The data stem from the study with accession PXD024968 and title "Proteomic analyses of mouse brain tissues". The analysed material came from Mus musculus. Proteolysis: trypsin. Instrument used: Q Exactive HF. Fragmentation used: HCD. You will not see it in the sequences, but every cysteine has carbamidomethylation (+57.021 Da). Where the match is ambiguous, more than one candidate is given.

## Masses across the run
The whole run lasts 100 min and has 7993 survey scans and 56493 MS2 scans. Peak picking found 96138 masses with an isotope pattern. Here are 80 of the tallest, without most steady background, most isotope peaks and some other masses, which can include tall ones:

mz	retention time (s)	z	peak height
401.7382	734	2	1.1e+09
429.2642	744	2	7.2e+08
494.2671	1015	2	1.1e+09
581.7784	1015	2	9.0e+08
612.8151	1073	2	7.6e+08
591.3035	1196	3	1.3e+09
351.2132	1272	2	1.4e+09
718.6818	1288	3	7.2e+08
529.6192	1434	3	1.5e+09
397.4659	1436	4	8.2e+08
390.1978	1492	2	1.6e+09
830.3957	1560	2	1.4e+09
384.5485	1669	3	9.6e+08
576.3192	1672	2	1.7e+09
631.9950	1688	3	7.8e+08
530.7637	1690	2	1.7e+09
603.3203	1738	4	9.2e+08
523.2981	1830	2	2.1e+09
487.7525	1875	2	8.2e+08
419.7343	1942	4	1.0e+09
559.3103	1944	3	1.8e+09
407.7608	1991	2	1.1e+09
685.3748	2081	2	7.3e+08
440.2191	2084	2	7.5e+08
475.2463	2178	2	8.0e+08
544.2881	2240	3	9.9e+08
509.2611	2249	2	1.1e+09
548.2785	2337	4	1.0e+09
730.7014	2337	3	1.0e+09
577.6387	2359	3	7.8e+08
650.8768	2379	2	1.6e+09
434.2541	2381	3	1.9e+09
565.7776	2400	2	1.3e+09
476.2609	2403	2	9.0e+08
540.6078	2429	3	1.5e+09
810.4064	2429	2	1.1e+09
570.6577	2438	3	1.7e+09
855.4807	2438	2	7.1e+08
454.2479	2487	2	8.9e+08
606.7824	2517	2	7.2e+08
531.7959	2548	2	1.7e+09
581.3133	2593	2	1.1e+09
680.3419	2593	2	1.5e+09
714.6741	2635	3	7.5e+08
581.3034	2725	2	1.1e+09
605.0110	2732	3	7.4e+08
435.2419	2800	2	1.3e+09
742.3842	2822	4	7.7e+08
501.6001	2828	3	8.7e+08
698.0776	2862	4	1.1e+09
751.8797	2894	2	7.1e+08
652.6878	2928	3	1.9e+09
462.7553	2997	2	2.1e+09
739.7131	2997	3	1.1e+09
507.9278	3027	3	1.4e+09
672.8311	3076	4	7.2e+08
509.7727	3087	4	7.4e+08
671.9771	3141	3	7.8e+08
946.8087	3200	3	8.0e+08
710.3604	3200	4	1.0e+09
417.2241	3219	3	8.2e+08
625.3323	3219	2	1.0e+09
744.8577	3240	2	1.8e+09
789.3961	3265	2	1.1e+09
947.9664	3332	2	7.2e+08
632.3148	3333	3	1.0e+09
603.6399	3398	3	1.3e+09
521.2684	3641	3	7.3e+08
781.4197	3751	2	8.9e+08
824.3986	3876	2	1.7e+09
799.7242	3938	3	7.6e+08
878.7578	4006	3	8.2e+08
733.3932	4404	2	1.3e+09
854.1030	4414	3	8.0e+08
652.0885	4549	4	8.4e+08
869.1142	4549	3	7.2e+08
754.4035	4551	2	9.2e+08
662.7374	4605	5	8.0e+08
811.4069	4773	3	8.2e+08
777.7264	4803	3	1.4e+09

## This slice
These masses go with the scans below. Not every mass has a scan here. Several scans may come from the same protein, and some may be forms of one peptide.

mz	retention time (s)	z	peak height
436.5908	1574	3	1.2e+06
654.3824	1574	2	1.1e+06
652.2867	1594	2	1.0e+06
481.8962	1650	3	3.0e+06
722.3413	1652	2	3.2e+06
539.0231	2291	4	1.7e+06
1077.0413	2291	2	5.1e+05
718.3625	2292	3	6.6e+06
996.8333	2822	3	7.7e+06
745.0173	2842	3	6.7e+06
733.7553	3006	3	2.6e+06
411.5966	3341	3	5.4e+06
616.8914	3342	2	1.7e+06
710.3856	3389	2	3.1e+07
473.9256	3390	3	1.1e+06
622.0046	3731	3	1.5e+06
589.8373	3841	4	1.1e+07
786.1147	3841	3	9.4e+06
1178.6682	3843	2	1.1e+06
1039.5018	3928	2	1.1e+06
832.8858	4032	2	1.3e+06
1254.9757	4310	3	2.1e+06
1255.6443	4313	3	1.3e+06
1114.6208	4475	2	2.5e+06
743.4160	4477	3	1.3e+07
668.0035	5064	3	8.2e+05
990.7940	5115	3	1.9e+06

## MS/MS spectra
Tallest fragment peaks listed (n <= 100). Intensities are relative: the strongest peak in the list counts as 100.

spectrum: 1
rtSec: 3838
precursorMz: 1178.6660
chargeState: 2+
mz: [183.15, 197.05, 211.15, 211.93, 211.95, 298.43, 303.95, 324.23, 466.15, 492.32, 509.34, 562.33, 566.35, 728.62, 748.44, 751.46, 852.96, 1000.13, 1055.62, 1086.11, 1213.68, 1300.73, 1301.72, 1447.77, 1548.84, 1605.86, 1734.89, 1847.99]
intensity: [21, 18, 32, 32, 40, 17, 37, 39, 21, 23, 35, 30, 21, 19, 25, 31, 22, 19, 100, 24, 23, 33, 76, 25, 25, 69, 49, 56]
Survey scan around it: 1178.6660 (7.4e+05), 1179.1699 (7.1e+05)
Annotation: y4 (562.33) | y6 (748.44) | y9 (1055.62) | y11 (1213.68) | y12 (1300.73) | y13 (1447.77) | y14 (1548.84) | y15 (1605.86) | y16 (1734.89) | y17 (1847.99) | y20^2 (1086.11) | b5 (509.34) | b7 (751.46) | b13 (1301.72) | b5-NH3 (492.32) | internal PL-CO (183.15) | internal PL (211.15) | internal PLI (324.23) | internal PLILE (566.35)
Hits:
- GKPLILEGTFSGTPPISVTWKK	high, 99%
Source protein: Titin (Ttn, A2ASS6)

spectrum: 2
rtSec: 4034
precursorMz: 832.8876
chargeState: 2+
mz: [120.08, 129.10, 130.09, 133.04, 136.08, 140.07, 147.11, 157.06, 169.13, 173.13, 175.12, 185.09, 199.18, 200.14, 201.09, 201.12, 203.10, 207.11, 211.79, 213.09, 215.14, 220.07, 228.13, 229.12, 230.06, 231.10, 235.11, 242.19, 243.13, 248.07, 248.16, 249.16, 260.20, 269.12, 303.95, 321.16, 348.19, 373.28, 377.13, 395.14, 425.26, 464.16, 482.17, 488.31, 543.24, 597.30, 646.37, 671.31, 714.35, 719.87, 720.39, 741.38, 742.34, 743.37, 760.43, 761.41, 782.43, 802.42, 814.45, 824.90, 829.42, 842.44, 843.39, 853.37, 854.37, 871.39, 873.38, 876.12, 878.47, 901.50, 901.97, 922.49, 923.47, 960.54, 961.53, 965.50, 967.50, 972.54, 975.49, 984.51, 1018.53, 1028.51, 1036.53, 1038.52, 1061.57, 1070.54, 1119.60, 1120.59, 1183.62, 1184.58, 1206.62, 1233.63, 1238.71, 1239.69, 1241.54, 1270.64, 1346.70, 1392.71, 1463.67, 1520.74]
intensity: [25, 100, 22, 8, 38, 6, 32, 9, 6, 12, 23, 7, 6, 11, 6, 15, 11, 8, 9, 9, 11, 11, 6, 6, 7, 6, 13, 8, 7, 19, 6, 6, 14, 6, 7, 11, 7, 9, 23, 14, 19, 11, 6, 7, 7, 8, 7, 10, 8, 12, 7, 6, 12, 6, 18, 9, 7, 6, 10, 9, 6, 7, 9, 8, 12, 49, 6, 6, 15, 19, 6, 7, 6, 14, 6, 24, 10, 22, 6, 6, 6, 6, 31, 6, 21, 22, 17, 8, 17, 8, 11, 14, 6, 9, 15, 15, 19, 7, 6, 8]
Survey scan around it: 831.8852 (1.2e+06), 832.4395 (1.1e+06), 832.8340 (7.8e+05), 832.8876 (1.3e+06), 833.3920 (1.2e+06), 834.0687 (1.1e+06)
Annotation: y1 (147.11) | y2 (260.20) | y6 (720.39) | y8 (878.47) | y9 (965.50) | y10 (1036.53) | y11 (1183.62) | y12 (1270.64) | b2 (248.07) | b3 (395.14) | b4 (482.17) | y1-H2O (129.10) | y1-NH3 (130.09) | y2-H2O (242.19) | y9-CH4SO (901.50) | y10-CH4SO (972.54) | y10-H2O (1018.53) | y11-CH4SO (1119.60) | b2-H2O (230.06) | b3-H2O (377.13) | b4-H2O (464.16) | a1 (133.04) | a2 (220.07) | immonium F (120.08)
Hits:
- CSFSFASGTAM[Oxidation]LELK	high, 99%
Source protein: Titin (Ttn, A2ASS6)

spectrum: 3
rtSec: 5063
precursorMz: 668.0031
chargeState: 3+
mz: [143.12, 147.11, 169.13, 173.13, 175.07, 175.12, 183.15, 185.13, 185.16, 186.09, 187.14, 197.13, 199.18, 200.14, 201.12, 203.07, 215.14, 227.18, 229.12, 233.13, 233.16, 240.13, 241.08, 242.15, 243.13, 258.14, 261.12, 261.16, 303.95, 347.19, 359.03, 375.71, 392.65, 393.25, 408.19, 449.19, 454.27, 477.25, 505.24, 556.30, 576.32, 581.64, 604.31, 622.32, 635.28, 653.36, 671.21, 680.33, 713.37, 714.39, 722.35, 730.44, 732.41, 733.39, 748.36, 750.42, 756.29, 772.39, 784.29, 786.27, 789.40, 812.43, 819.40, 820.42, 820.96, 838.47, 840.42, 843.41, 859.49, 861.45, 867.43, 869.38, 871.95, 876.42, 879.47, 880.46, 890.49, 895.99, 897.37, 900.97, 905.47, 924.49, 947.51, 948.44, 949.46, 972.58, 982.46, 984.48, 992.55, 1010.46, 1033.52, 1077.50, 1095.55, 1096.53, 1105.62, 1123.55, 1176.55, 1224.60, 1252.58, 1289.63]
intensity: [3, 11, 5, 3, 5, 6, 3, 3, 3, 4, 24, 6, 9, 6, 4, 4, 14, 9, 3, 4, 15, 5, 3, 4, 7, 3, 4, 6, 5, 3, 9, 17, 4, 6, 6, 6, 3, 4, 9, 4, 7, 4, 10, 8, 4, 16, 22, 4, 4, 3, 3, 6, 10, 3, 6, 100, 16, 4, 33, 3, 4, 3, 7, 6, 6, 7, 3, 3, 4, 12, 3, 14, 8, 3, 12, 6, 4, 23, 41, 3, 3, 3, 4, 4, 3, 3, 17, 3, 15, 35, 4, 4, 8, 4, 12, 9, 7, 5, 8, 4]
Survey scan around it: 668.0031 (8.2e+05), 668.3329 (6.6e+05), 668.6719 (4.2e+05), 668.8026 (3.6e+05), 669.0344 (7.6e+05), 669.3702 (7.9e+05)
Annotation: y1 (147.11) | y3 (393.25) | y3^2 (197.13) | y5 (653.36) | y6 (750.42) | y6^2 (375.71) | y7 (879.47) | y8 (992.55) | y9 (1105.62) | y12^2 (730.44) | b6 (671.21) | b7 (784.29) | b8 (897.37) | b9 (1010.46) | b10 (1123.55) | b11 (1252.58) | y6-NH3 (733.39) | y7-H2O (861.45) | y15-H2O^2 (880.46) | y16-NH3^2 (924.49) | a7 (756.29) | a8 (869.38) | a9 (982.46) | a10 (1095.55) | internal IL-CO (199.18) | internal LE-CO (215.14) | internal IL (227.18) | internal PY-CO (233.13) | internal QI (242.15) | internal LE (243.13) | internal PY (261.12) | internal PYF (408.19) | internal PPYF (505.24) | internal PPYFV (604.31)
Hits:
- DSCSAQILILEPPYFVK and a sodium ion in place of a proton (+21.982 Da), position not fixed by the fragments	fairly high, 90%
Source protein: Titin (Ttn, A2ASS6)

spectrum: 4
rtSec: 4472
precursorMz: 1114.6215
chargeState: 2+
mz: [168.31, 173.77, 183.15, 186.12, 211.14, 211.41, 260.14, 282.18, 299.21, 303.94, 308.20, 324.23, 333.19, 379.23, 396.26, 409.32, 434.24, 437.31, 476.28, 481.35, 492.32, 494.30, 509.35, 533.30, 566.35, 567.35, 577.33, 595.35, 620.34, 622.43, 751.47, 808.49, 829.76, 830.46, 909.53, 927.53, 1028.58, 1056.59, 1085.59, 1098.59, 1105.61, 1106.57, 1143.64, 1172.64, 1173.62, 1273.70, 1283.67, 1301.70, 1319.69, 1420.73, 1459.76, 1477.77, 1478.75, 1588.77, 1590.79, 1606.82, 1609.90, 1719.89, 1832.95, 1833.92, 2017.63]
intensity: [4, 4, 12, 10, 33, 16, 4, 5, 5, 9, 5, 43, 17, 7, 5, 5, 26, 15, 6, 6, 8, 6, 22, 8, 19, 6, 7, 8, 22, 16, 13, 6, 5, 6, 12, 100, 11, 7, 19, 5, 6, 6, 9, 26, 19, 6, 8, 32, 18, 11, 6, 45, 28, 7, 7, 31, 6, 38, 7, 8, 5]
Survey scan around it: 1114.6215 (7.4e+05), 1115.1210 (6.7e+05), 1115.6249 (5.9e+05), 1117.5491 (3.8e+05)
Relative to scan 1, this peptide measures about 128.09 Da lighter. Shared peaks include scan 1's b5, b7 and b13. Shifted by that mass: that scan's y4 to 434.24 (y3 here), y6 to 620.34 (y5 here), y9 to 927.53 (y8 here), y11 to 1085.59 (y10 here), y12 to 1172.64 (y11 here).
Annotation: y2 (333.19) | y3 (434.24) | y4 (533.30) | y5 (620.34) | y7 (830.46) | y8 (927.53) | y9 (1028.58) | y10 (1085.59) | y11 (1172.64) | y12 (1319.69) | y13 (1420.73) | y14 (1477.77) | y15 (1606.82) | y16 (1719.89) | y17 (1832.95) | b2 (186.12) | b4 (396.26) | b5 (509.35) | b6 (622.43) | b7 (751.47) | b8 (808.49) | b9 (909.53) | b10 (1056.59) | b11 (1143.64) | b13 (1301.70) | y14-H2O (1459.76) | y15-H2O (1588.77) | b4-NH3 (379.23) | b5-NH3 (492.32) | a5 (481.35) | p-H2O^2 (1105.61) | internal PL-CO (183.15) | internal PL (211.14) | internal PPI (308.20) | internal PLI (324.23) | internal PLIL (437.31) | internal PLILE (566.35) | internal PPISVT (595.35)
Hits:
- GKPLILEGTFSGTPPISVTWK	high, 99%
Source protein: Titin (Ttn, A2ASS6)

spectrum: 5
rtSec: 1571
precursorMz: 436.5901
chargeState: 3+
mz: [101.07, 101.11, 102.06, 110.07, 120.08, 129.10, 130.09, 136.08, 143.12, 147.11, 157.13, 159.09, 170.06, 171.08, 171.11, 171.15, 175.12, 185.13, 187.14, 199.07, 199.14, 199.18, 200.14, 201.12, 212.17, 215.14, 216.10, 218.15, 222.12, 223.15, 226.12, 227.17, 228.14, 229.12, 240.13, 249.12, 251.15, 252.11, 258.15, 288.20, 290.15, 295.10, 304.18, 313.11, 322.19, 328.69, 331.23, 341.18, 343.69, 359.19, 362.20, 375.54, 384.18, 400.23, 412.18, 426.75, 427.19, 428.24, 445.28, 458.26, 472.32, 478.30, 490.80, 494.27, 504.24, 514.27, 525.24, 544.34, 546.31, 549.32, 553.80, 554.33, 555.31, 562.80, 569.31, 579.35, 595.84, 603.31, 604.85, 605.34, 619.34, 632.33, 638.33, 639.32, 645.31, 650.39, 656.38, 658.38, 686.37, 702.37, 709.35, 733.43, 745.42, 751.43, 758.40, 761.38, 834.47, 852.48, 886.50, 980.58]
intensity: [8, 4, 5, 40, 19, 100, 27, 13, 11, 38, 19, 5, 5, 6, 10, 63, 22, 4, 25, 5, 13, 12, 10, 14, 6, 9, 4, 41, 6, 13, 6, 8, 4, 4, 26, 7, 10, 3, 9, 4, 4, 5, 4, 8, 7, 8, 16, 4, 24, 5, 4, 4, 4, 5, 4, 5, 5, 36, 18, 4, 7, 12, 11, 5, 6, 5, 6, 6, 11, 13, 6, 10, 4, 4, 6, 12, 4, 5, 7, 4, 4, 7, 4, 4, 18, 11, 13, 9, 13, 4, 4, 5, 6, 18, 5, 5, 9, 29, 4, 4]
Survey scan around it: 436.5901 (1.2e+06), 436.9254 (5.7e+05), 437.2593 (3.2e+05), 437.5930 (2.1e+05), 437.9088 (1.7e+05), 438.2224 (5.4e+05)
Annotation: y1 (147.11) | y2 (218.15) | y3 (331.23) | y4 (478.30) | y5 (579.35) | y6 (650.39) | y7 (751.43) | y8 (852.48) | y8^2 (426.75) | y9 (980.58) | y9^2 (490.80) | y10^2 (555.31) | y11^2 (604.85) | b2 (199.14) | b6 (658.38) | y1-H2O (129.10) | y1-NH3 (130.09) | y2-H2O (200.14) | y2-NH3 (201.12) | y7-H2O (733.43) | y8-H2O (834.47) | y10-H2O^2 (546.31) | y11-H2O^2 (595.84) | a2 (171.15) | internal EKT-H2O (341.18) | internal EKT (359.19) | internal VEKT (458.26) | immonium K (101.11) | immonium E (102.06) | immonium F (120.08)
Hits:
- VVEKTTATFIAK	high, 99%
Source protein: Titin (Ttn, A2ASS6)

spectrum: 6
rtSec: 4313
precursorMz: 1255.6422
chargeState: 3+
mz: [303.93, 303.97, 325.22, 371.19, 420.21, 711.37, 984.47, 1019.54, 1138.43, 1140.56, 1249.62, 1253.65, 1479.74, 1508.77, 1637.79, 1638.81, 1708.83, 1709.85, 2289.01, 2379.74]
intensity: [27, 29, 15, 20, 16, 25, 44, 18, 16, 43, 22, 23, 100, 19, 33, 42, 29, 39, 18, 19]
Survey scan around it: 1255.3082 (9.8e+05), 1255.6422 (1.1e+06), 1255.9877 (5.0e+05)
Annotation: y4 (420.21) | y6 (711.37) | y8 (984.47) | y10 (1140.56) | y13 (1479.74) | y15 (1637.79) | y16 (1708.83) | b3 (371.19) | b12 (1253.65) | y31-H2O^2 (1638.81) | internal PVK (325.22)
Hits:
- QLEPVKVTVGDSASLQCQLAGTPEIGVSWYKGDTK selected as M+3	fairly high, 85%
Source protein: Titin (Ttn, A2ASS6)

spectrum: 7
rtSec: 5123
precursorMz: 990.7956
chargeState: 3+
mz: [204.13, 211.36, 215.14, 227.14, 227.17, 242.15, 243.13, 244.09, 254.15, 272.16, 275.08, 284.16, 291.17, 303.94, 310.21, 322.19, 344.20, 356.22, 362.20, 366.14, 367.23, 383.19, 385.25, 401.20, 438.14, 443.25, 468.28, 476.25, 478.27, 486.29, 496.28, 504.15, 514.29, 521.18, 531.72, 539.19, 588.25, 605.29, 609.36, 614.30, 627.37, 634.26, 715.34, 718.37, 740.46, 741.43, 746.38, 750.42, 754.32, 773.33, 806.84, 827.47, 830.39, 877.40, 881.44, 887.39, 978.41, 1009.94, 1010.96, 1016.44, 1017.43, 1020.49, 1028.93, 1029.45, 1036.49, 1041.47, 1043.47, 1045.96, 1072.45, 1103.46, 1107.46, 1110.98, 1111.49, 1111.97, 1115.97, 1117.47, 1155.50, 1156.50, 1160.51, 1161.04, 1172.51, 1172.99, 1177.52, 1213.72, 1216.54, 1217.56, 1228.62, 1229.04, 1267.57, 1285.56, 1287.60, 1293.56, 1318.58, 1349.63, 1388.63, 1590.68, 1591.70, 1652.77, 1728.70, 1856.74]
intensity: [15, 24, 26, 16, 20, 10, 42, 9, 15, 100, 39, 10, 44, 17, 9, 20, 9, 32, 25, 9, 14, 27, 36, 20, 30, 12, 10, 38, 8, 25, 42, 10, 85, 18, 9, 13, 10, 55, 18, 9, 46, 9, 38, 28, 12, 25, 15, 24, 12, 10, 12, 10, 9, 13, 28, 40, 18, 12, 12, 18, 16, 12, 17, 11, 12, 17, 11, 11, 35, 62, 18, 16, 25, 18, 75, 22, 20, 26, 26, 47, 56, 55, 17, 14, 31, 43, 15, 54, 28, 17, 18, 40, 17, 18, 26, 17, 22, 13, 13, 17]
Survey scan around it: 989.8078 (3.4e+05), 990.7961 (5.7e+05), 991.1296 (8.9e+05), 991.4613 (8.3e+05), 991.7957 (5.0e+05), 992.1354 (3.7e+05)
Annotation: y2 (204.13) | y3 (291.17) | y4 (362.20) | y5 (476.25) | y6 (605.29) | y7 (718.37) | y8 (881.44) | y9 (1041.47) | y10 (1155.50) | y11 (1318.58) | y14 (1590.68) | y16 (1856.74) | y17^2 (978.41) | y18^2 (1028.93) | y19^2 (1072.45) | y20^2 (1115.97) | y21^2 (1172.51) | y22^2 (1229.04) | y23^2 (1293.56) | b3 (272.16) | b4 (385.25) | b5 (514.29) | b6 (627.37) | b7 (740.46) | b16 (1652.77) | y4-H2O (344.20) | y6-NH3 (588.25) | y20-NH3^2 (1107.46) | b3-H2O (254.15) | b4-H2O (367.23) | b5-H2O (496.28) | b6-H2O (609.36) | a5 (486.29) | internal LE-CO (215.14) | internal IL (227.17) | internal LE (243.13) | internal EN (244.09) | internal NC (275.08) | internal ILE (356.22) | internal YNC (438.14) | internal EILS (443.25) | y10+i (1156.50) | y14+i (1591.70)
Hits:
- SAILEILSSTVEDSGQYNCYIENASGK, carrying a sodium ion in place of a proton (+21.982 Da) at an undetermined site	fairly high, 90%
Source protein: Titin (Ttn, A2ASS6)

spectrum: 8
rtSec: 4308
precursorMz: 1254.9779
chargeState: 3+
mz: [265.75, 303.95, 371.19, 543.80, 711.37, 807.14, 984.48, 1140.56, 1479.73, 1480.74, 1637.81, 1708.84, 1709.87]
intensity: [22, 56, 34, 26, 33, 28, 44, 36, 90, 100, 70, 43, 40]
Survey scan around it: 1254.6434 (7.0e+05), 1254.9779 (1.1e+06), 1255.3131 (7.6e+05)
Annotation: y6 (711.37) | y8 (984.48) | y10 (1140.56) | y13 (1479.73) | y15 (1637.81) | y16 (1708.84) | b3 (371.19) | y13+i (1480.74)
Hits:
- QLEPVKVTVGDSASLQCQLAGTPEIGVSWYKGDTK selected as M+1	low, 60%
Source protein: Titin (Ttn, A2ASS6), if the peptide is right

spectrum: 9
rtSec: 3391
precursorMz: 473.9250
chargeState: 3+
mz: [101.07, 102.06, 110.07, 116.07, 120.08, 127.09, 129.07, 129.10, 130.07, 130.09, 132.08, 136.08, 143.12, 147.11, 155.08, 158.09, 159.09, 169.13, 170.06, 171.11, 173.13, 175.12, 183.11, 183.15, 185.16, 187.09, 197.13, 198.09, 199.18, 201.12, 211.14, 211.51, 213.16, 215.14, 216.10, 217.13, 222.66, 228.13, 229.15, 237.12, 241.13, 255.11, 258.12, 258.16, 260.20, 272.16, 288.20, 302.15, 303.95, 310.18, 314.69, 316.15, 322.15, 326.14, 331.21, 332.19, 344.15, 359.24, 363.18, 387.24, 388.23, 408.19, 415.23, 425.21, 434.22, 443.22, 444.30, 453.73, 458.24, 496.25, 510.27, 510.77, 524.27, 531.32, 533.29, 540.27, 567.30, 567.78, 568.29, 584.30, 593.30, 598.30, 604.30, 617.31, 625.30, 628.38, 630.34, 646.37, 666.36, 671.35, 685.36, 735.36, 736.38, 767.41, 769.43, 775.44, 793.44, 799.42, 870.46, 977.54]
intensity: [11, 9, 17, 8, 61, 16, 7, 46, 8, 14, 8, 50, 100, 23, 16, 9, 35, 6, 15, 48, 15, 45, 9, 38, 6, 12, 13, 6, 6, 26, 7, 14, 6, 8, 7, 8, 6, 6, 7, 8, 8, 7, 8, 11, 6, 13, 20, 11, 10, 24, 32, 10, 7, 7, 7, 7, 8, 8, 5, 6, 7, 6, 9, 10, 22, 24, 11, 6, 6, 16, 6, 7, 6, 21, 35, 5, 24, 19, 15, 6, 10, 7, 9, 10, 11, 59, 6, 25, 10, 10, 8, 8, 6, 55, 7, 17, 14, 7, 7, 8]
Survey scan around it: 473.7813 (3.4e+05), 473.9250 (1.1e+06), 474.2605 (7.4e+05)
Annotation: y1 (147.11) | y2 (310.18) | y3 (496.25) | y4 (567.30) | y5 (666.36) | y6 (767.41) | y8 (977.54) | b2 (171.11) | b3 (228.13) | b5 (443.22) | b6 (540.27) | y1-H2O (129.10) | y1-NH3 (130.09) | b5-H2O (425.21) | a2 (143.12) | internal AGS-H2O (198.09) | internal AGS (216.10) | internal TVA (272.16) | internal AGSQ (344.15) | internal TVAW (458.24) | immonium Q (101.07) | immonium Y (136.08) | immonium W (159.09)
Hits:
- VAGSQPITVAWYK	high, 99%
Source protein: Titin (Ttn, A2ASS6)
Further peaks fit a co-eluting peptide: GPFLVAMGR, 2+, precursor 474.26. Ions: b2 (155.08) | y1 (175.12) | b3 (302.15) | b4 (415.23) | y4 (434.22) | y5 (533.29) | y6 (646.37) | y7 (793.44)

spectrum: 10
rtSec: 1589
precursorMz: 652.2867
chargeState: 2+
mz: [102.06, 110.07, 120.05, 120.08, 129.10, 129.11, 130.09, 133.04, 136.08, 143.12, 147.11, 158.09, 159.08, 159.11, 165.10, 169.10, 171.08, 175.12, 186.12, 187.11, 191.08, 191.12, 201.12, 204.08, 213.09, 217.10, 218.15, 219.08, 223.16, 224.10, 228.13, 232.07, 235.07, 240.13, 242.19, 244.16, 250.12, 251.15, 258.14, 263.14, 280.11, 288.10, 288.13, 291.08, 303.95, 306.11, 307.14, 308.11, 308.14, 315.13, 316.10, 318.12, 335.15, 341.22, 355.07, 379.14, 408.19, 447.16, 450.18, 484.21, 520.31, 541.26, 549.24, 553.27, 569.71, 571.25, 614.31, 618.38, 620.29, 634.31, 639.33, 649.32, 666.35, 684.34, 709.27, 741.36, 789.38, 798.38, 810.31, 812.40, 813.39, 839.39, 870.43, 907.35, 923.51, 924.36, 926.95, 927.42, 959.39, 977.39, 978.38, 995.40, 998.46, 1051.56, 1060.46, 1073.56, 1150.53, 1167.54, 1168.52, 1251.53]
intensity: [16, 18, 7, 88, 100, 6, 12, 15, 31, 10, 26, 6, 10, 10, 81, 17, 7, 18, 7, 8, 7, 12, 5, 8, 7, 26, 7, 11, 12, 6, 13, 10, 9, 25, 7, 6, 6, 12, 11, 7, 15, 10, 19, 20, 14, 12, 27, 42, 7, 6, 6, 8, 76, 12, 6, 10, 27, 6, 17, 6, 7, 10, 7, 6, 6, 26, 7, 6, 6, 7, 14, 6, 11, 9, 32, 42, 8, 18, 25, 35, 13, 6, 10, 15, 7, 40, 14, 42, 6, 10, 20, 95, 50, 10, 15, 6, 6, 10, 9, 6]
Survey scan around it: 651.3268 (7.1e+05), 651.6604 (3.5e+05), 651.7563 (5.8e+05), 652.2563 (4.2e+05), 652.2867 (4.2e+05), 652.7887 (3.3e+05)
Annotation: y1 (147.11) | y2 (307.14) | y3 (408.19) | y4 (571.25) | y5 (684.34) | y6 (741.36) | y7 (812.40) | y8 (927.42) | y9 (998.46) | b2 (159.08) | b3 (306.11) | y1-H2O (129.10) | y1-NH3 (130.09) | b3-H2O (288.10) | p-CH4SO^2 (620.29) | internal ADAG (315.13) | immonium C(cam) (133.04) | immonium Y (136.08)
Hits:
- ASM[Oxidation]ADAGLYTCK	high, 99%
Source protein: Titin (Ttn, A2ASS6)

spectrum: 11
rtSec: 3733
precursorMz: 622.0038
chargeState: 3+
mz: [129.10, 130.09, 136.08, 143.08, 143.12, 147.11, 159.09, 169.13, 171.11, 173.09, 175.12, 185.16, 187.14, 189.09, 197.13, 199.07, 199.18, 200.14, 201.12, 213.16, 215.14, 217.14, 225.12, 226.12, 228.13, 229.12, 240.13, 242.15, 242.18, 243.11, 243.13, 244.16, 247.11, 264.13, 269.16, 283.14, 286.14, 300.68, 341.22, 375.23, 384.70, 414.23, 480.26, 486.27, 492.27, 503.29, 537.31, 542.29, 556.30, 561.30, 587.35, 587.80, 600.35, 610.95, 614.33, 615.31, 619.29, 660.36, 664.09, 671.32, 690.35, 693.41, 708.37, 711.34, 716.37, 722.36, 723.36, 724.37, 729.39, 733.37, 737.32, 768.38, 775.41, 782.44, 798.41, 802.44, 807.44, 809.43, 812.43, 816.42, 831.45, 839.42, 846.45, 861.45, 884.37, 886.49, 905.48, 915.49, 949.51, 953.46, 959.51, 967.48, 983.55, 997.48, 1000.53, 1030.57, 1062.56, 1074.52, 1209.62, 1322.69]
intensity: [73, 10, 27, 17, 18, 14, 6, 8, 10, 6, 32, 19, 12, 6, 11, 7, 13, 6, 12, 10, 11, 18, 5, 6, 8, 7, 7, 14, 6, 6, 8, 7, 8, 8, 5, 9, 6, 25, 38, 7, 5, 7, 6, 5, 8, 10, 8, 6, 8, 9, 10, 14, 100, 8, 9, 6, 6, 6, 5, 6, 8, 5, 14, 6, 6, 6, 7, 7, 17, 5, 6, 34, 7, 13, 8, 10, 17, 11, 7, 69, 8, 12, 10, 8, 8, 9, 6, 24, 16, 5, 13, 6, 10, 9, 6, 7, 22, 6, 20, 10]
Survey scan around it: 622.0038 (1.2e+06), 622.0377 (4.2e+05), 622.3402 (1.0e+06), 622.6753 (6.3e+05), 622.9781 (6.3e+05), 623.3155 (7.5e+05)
Annotation: y1 (175.12) | y3 (375.23) | y4 (503.29) | y5 (600.35) | y5^2 (300.68) | y6 (729.39) | y7 (816.42) | y8 (915.49) | y9 (1062.56) | y10 (1209.62) | y11 (1322.69) | y15^2 (861.45) | b2 (143.08) | b3 (242.15) | b6 (542.29) | b8 (802.44) | b9 (949.51) | y4-NH3 (486.27) | y7-H2O (798.41) | b10-H2O (1030.57) | internal AVD (286.14) | internal DGKL (414.23)
Hits:
- AAVDGKLFFVSEPQSIR	high, 99%
Source protein: Titin (Ttn, A2ASS6)

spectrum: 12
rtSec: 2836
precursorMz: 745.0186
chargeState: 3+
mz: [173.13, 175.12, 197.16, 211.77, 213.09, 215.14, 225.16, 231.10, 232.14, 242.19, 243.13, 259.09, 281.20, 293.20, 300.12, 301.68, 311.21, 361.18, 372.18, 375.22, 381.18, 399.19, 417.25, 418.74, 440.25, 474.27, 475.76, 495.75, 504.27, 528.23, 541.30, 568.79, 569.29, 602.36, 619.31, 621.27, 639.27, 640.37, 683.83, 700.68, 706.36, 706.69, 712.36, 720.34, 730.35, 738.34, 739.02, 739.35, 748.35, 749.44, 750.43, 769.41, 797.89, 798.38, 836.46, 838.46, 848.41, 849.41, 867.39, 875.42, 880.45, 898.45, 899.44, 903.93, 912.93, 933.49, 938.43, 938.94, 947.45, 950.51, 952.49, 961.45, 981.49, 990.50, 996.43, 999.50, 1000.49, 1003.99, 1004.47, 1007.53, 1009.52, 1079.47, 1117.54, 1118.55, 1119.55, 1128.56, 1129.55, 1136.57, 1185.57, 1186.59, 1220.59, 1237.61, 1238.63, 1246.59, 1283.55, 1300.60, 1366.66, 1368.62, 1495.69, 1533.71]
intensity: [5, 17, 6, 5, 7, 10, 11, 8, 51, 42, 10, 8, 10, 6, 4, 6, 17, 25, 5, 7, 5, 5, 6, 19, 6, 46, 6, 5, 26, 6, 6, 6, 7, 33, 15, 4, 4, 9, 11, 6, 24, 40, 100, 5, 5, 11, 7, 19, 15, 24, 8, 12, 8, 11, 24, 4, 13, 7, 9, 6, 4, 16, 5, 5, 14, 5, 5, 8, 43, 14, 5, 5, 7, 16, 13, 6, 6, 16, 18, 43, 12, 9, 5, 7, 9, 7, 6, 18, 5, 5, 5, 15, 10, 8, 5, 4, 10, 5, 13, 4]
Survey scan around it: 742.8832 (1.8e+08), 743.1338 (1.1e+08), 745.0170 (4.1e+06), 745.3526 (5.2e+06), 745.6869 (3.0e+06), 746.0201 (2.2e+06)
Annotation: y1 (175.12) | y2 (232.14) | y3 (361.18) | y4 (474.27) | y5 (602.36) | y5^2 (301.68) | y6 (749.44) | y6^2 (375.22) | y7 (836.46) | y7^2 (418.74) | y8 (950.51) | y8^2 (475.76) | y9 (1007.53) | y9^2 (504.27) | y10 (1136.57) | y10^2 (568.79) | y11 (1237.61) | y11^2 (619.31) | y12 (1366.66) | y12^2 (683.83) | y13 (1495.69) | y13^2 (748.35) | y14^2 (797.89) | y15^2 (848.41) | y16^2 (912.93) | b2 (242.19) | b5 (639.27) | b6 (738.34) | b7 (867.39) | b8 (996.43) | b11 (1283.55) | y8-NH3 (933.49) | y9-NH3 (990.50) | y9-NH3^2 (495.75) | y10-H2O (1118.55) | y10-NH3 (1119.55) | y11-NH3 (1220.59) | y16-H2O^2 (903.93) | y17-H3PO4^2 (947.45) | y18-H3PO4^2 (1003.99) | b2-NH3 (225.16) | b3-H3PO4 (311.21) | b4-H3PO4 (440.25) | b5-H3PO4 (541.30) | b5-H2O (621.27) | b6-H3PO4 (640.37) | b6-H2O (720.34) | b7-H3PO4 (769.41) | b8-H3PO4 (898.45) | b9-H3PO4 (999.50) | b9-H2O (1079.47) | b11-H3PO4 (1185.57) | b14-H3PO4 (1533.71) | p-H3PO4^3 (712.36) | p-H2O^3 (739.02) | p-NH3^3 (739.35) | internal ET-H2O (213.09) | internal LE-CO (215.14) | internal ET (231.10) | internal LE (243.13) | internal EE (259.09) | y10^2+i (569.29) | y14^2+i (798.38)
Hits:
- KLS[Phospho]ETVEETEGNSFKLEGR	high, 99%
Source protein: Titin (Ttn, A2ASS6)

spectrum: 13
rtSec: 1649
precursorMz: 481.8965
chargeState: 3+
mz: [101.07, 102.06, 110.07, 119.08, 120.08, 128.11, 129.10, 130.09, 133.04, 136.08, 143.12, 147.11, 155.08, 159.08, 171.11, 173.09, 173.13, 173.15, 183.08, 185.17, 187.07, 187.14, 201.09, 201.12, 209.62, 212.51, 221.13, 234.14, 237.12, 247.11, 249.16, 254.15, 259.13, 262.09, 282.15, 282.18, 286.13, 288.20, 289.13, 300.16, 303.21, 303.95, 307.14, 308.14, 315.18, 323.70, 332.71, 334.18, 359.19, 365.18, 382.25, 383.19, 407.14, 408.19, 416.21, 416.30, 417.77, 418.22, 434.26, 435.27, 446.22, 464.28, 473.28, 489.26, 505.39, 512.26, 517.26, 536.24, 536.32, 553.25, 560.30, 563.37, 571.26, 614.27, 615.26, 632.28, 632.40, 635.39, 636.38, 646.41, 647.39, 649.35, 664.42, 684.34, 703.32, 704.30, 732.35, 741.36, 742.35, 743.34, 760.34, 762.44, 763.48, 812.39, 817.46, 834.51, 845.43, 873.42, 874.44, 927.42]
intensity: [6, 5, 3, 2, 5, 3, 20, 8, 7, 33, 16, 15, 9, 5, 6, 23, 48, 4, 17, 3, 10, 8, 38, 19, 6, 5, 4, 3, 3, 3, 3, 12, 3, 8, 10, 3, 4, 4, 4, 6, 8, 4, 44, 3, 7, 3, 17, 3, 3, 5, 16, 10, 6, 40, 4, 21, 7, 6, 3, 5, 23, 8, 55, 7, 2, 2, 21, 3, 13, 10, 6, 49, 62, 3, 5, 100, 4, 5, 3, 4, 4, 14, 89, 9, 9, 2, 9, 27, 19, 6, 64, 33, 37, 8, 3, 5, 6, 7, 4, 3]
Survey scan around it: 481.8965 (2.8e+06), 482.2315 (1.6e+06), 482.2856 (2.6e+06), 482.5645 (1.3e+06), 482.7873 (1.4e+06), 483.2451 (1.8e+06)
Compared with scan 10, this peptide measures about 140.11 Da heavier. Recurring here: scan 10's y1, y2, y3, y4, y5, y6 and y8. Shifted by that mass: scan 10's b3 to 446.22 (b4 here).
Annotation: y1 (147.11) | y2 (307.14) | y3 (408.19) | y4 (571.26) | y4^2 (286.13) | y5 (684.34) | y6 (741.36) | y8 (927.42) | b3 (315.18) | b4 (446.22) | b5 (517.26) | b5^2 (259.13) | b6 (632.28) | b7 (703.32) | b8 (760.34) | b9 (873.42) | y1-H2O (129.10) | y1-NH3 (130.09) | y2-H2O (289.13) | y4-H2O (553.25) | b6-H2O (614.27) | b6-NH3 (615.26) | a4 (418.22) | a5 (489.26) | a8 (732.35) | a9 (845.43) | internal GLY (334.18) | immonium C(cam) (133.04) | immonium Y (136.08)
Hits:
- RASMADAGLYTCK	high, 99%
Source protein: Titin (Ttn, A2ASS6)
Further peaks fit a co-eluting peptide: EAVTFLRK, 2+, precursor 482.29. Ions: b2 (201.09) | b3 (300.16) | y2 (303.21) | y3 (416.30) | y4 (563.37) | y5 (664.42) | y6 (763.48) | b7 (817.46)

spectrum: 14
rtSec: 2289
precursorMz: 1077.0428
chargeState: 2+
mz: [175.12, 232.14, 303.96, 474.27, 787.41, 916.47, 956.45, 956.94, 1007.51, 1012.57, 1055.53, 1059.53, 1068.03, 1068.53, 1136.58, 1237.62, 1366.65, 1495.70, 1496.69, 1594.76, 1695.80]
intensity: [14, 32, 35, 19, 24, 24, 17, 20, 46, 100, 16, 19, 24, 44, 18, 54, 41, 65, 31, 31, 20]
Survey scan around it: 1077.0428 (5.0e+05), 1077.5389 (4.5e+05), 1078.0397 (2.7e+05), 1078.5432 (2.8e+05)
Compared with scan 12, the neutral mass is about 79.96 Da lighter. The peaks in common include that scan's y1, y2, y4, y9, y10, y11, y12 and y13. Shifted by that mass: scan 12's b8 to 916.47.
Annotation: y1 (175.12) | y2 (232.14) | y4 (474.27) | y9 (1007.51) | y10 (1136.58) | y11 (1237.62) | y12 (1366.65) | y13 (1495.70) | y14 (1594.76) | y15 (1695.80) | y17^2 (956.45) | b7 (787.41) | b8 (916.47) | p-H2O^2 (1068.03) | p-NH3^2 (1068.53)
Hits:
- KLSETVEETEGNSFKLEGR	high, 99%
Source protein: Titin (Ttn, A2ASS6)

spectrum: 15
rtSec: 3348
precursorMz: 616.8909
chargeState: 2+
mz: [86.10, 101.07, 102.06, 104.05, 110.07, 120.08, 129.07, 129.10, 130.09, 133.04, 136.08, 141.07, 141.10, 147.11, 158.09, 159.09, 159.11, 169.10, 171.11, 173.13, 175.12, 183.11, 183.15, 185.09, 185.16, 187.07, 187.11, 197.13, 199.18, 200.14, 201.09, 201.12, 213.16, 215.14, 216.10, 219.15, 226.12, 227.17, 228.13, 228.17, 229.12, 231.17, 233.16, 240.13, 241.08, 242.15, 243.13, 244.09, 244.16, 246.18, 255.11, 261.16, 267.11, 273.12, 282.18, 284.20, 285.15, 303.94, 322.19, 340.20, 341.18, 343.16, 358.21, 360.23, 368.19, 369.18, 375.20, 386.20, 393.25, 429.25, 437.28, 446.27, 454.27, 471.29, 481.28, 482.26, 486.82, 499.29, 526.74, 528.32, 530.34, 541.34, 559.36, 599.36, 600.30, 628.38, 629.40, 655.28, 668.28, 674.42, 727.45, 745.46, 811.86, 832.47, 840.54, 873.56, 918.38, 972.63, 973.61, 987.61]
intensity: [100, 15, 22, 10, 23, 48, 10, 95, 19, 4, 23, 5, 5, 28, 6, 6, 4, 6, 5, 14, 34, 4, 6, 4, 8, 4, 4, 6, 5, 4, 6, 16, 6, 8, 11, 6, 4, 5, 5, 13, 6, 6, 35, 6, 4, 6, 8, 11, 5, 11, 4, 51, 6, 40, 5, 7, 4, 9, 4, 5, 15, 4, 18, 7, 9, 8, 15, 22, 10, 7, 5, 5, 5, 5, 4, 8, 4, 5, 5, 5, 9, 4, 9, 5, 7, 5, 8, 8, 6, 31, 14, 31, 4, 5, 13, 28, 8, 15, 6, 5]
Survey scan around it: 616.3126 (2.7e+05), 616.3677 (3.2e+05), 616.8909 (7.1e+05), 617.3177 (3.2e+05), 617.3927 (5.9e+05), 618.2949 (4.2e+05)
Annotation: y1 (147.11) | y2 (246.18) | y3 (393.25) | y6 (674.42) | y7 (745.46) | y8 (873.56) | y8^2 (437.28) | y9 (972.63) | y9^2 (486.82) | b2 (261.16) | b3 (360.23) | b5 (559.36) | b7 (727.45) | b8 (840.54) | b9 (987.61) | y1-H2O (129.10) | y1-NH3 (130.09) | y2-H2O (228.17) | b4-NH3 (471.29) | a2 (233.16) | internal APA (240.13) | internal PAI (282.18) | internal PAIF (429.25) | internal FVKA (446.27) | internal PAIFV (528.32) | immonium L/I (86.10) | immonium F (120.08)
Hits:
- LFVKAPAIFVK	high, 99%
Source protein: Titin (Ttn, A2ASS6)

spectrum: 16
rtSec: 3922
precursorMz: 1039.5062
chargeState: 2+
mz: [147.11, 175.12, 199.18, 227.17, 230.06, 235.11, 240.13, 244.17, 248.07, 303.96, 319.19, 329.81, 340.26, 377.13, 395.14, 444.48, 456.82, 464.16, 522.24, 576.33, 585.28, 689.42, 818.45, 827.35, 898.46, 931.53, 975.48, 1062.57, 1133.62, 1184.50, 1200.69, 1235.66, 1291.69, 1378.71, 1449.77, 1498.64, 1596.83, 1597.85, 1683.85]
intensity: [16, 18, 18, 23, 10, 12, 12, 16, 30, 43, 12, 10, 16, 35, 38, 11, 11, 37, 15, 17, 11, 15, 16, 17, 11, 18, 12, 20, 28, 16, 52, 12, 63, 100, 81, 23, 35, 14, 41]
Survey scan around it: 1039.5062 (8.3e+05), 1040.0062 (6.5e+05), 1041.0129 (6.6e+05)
Relative to scan 2, the neutral mass is about 413.24 Da heavier. Recurring here: that scan's b2, b3 and y1. Moved by the same mass: that scan's y6 to 1133.62 (y10 here), y8 to 1291.69 (y12 here), y9 to 1378.71 (y13 here), y10 to 1449.77 (y14 here), y11 to 1596.83 (y15 here).
Annotation: y1 (147.11) | y3 (319.19) | y5 (576.33) | y6 (689.42) | y7 (818.45) | y8 (931.53) | y9 (1062.57) | y10 (1133.62) | y12 (1291.69) | y13 (1378.71) | y14 (1449.77) | y15 (1596.83) | y16 (1683.85) | b2 (248.07) | b3 (395.14) | b2-H2O (230.06) | b3-H2O (377.13) | b4-H2O (464.16) | internal SF (235.11)
Hits:
- CSFSFASGTAMLELKETAK	fairly high, 90%
Source protein: Titin (Ttn, A2ASS6)

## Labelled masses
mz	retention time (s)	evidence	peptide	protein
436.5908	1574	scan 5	VVEKTTATFIAK	Ttn
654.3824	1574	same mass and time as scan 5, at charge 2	VVEKTTATFIAK	Ttn
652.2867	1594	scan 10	ASM[Oxidation]ADAGLYTCK	Ttn
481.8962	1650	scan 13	RASMADAGLYTCK	Ttn
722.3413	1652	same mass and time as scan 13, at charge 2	RASMADAGLYTCK	Ttn
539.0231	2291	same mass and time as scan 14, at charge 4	KLSETVEETEGNSFKLEGR	Ttn
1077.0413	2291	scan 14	KLSETVEETEGNSFKLEGR	Ttn
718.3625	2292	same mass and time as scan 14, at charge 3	KLSETVEETEGNSFKLEGR	Ttn
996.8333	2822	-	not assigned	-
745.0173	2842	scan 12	KLS[Phospho]ETVEETEGNSFKLEGR	Ttn
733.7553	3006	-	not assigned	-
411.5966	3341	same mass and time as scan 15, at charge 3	LFVKAPAIFVK	Ttn
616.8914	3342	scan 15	LFVKAPAIFVK	Ttn
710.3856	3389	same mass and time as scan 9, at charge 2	VAGSQPITVAWYK	Ttn
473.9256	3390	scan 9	VAGSQPITVAWYK	Ttn
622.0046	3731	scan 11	AAVDGKLFFVSEPQSIR	Ttn
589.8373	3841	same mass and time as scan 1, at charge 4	GKPLILEGTFSGTPPISVTWKK	Ttn
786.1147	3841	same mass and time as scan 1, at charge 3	GKPLILEGTFSGTPPISVTWKK	Ttn
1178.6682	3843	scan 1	GKPLILEGTFSGTPPISVTWKK	Ttn
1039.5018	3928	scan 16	CSFSFASGTAMLELKETAK	Ttn
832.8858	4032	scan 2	CSFSFASGTAM[Oxidation]LELK	Ttn
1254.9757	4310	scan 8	QLEPVKVTVGDSASLQCQLAGTPEIGVSWYKGDTK selected as M+1 (uncertain)	Ttn, if the peptide is right
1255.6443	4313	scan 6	QLEPVKVTVGDSASLQCQLAGTPEIGVSWYKGDTK selected as M+3	Ttn
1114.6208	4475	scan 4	GKPLILEGTFSGTPPISVTWK	Ttn
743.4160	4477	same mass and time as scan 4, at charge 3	GKPLILEGTFSGTPPISVTWK	Ttn
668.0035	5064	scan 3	DSCSAQILILEPPYFVK + a sodium ion in place of a proton (+21.982 Da) (site open)	Ttn
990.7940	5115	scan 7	SAILEILSSTVEDSGQYNCYIENASGK, carrying a sodium ion in place of a proton (+21.982 Da) at an undetermined site	Ttn

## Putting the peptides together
- Scans 1, 2, 3, 4, 5, 6, 7, 9, 10, 11, 12, 13, 14, 15 and 16: 14 peptides of Titin (Ttn, A2ASS6). These scans cover residues 8750-8760, 8770-8791, 8810-8888, 9142-9173, 9199-9211, 9280-9298 and 9336-9364 of its 35213 residues. Scan 8 may belong here too.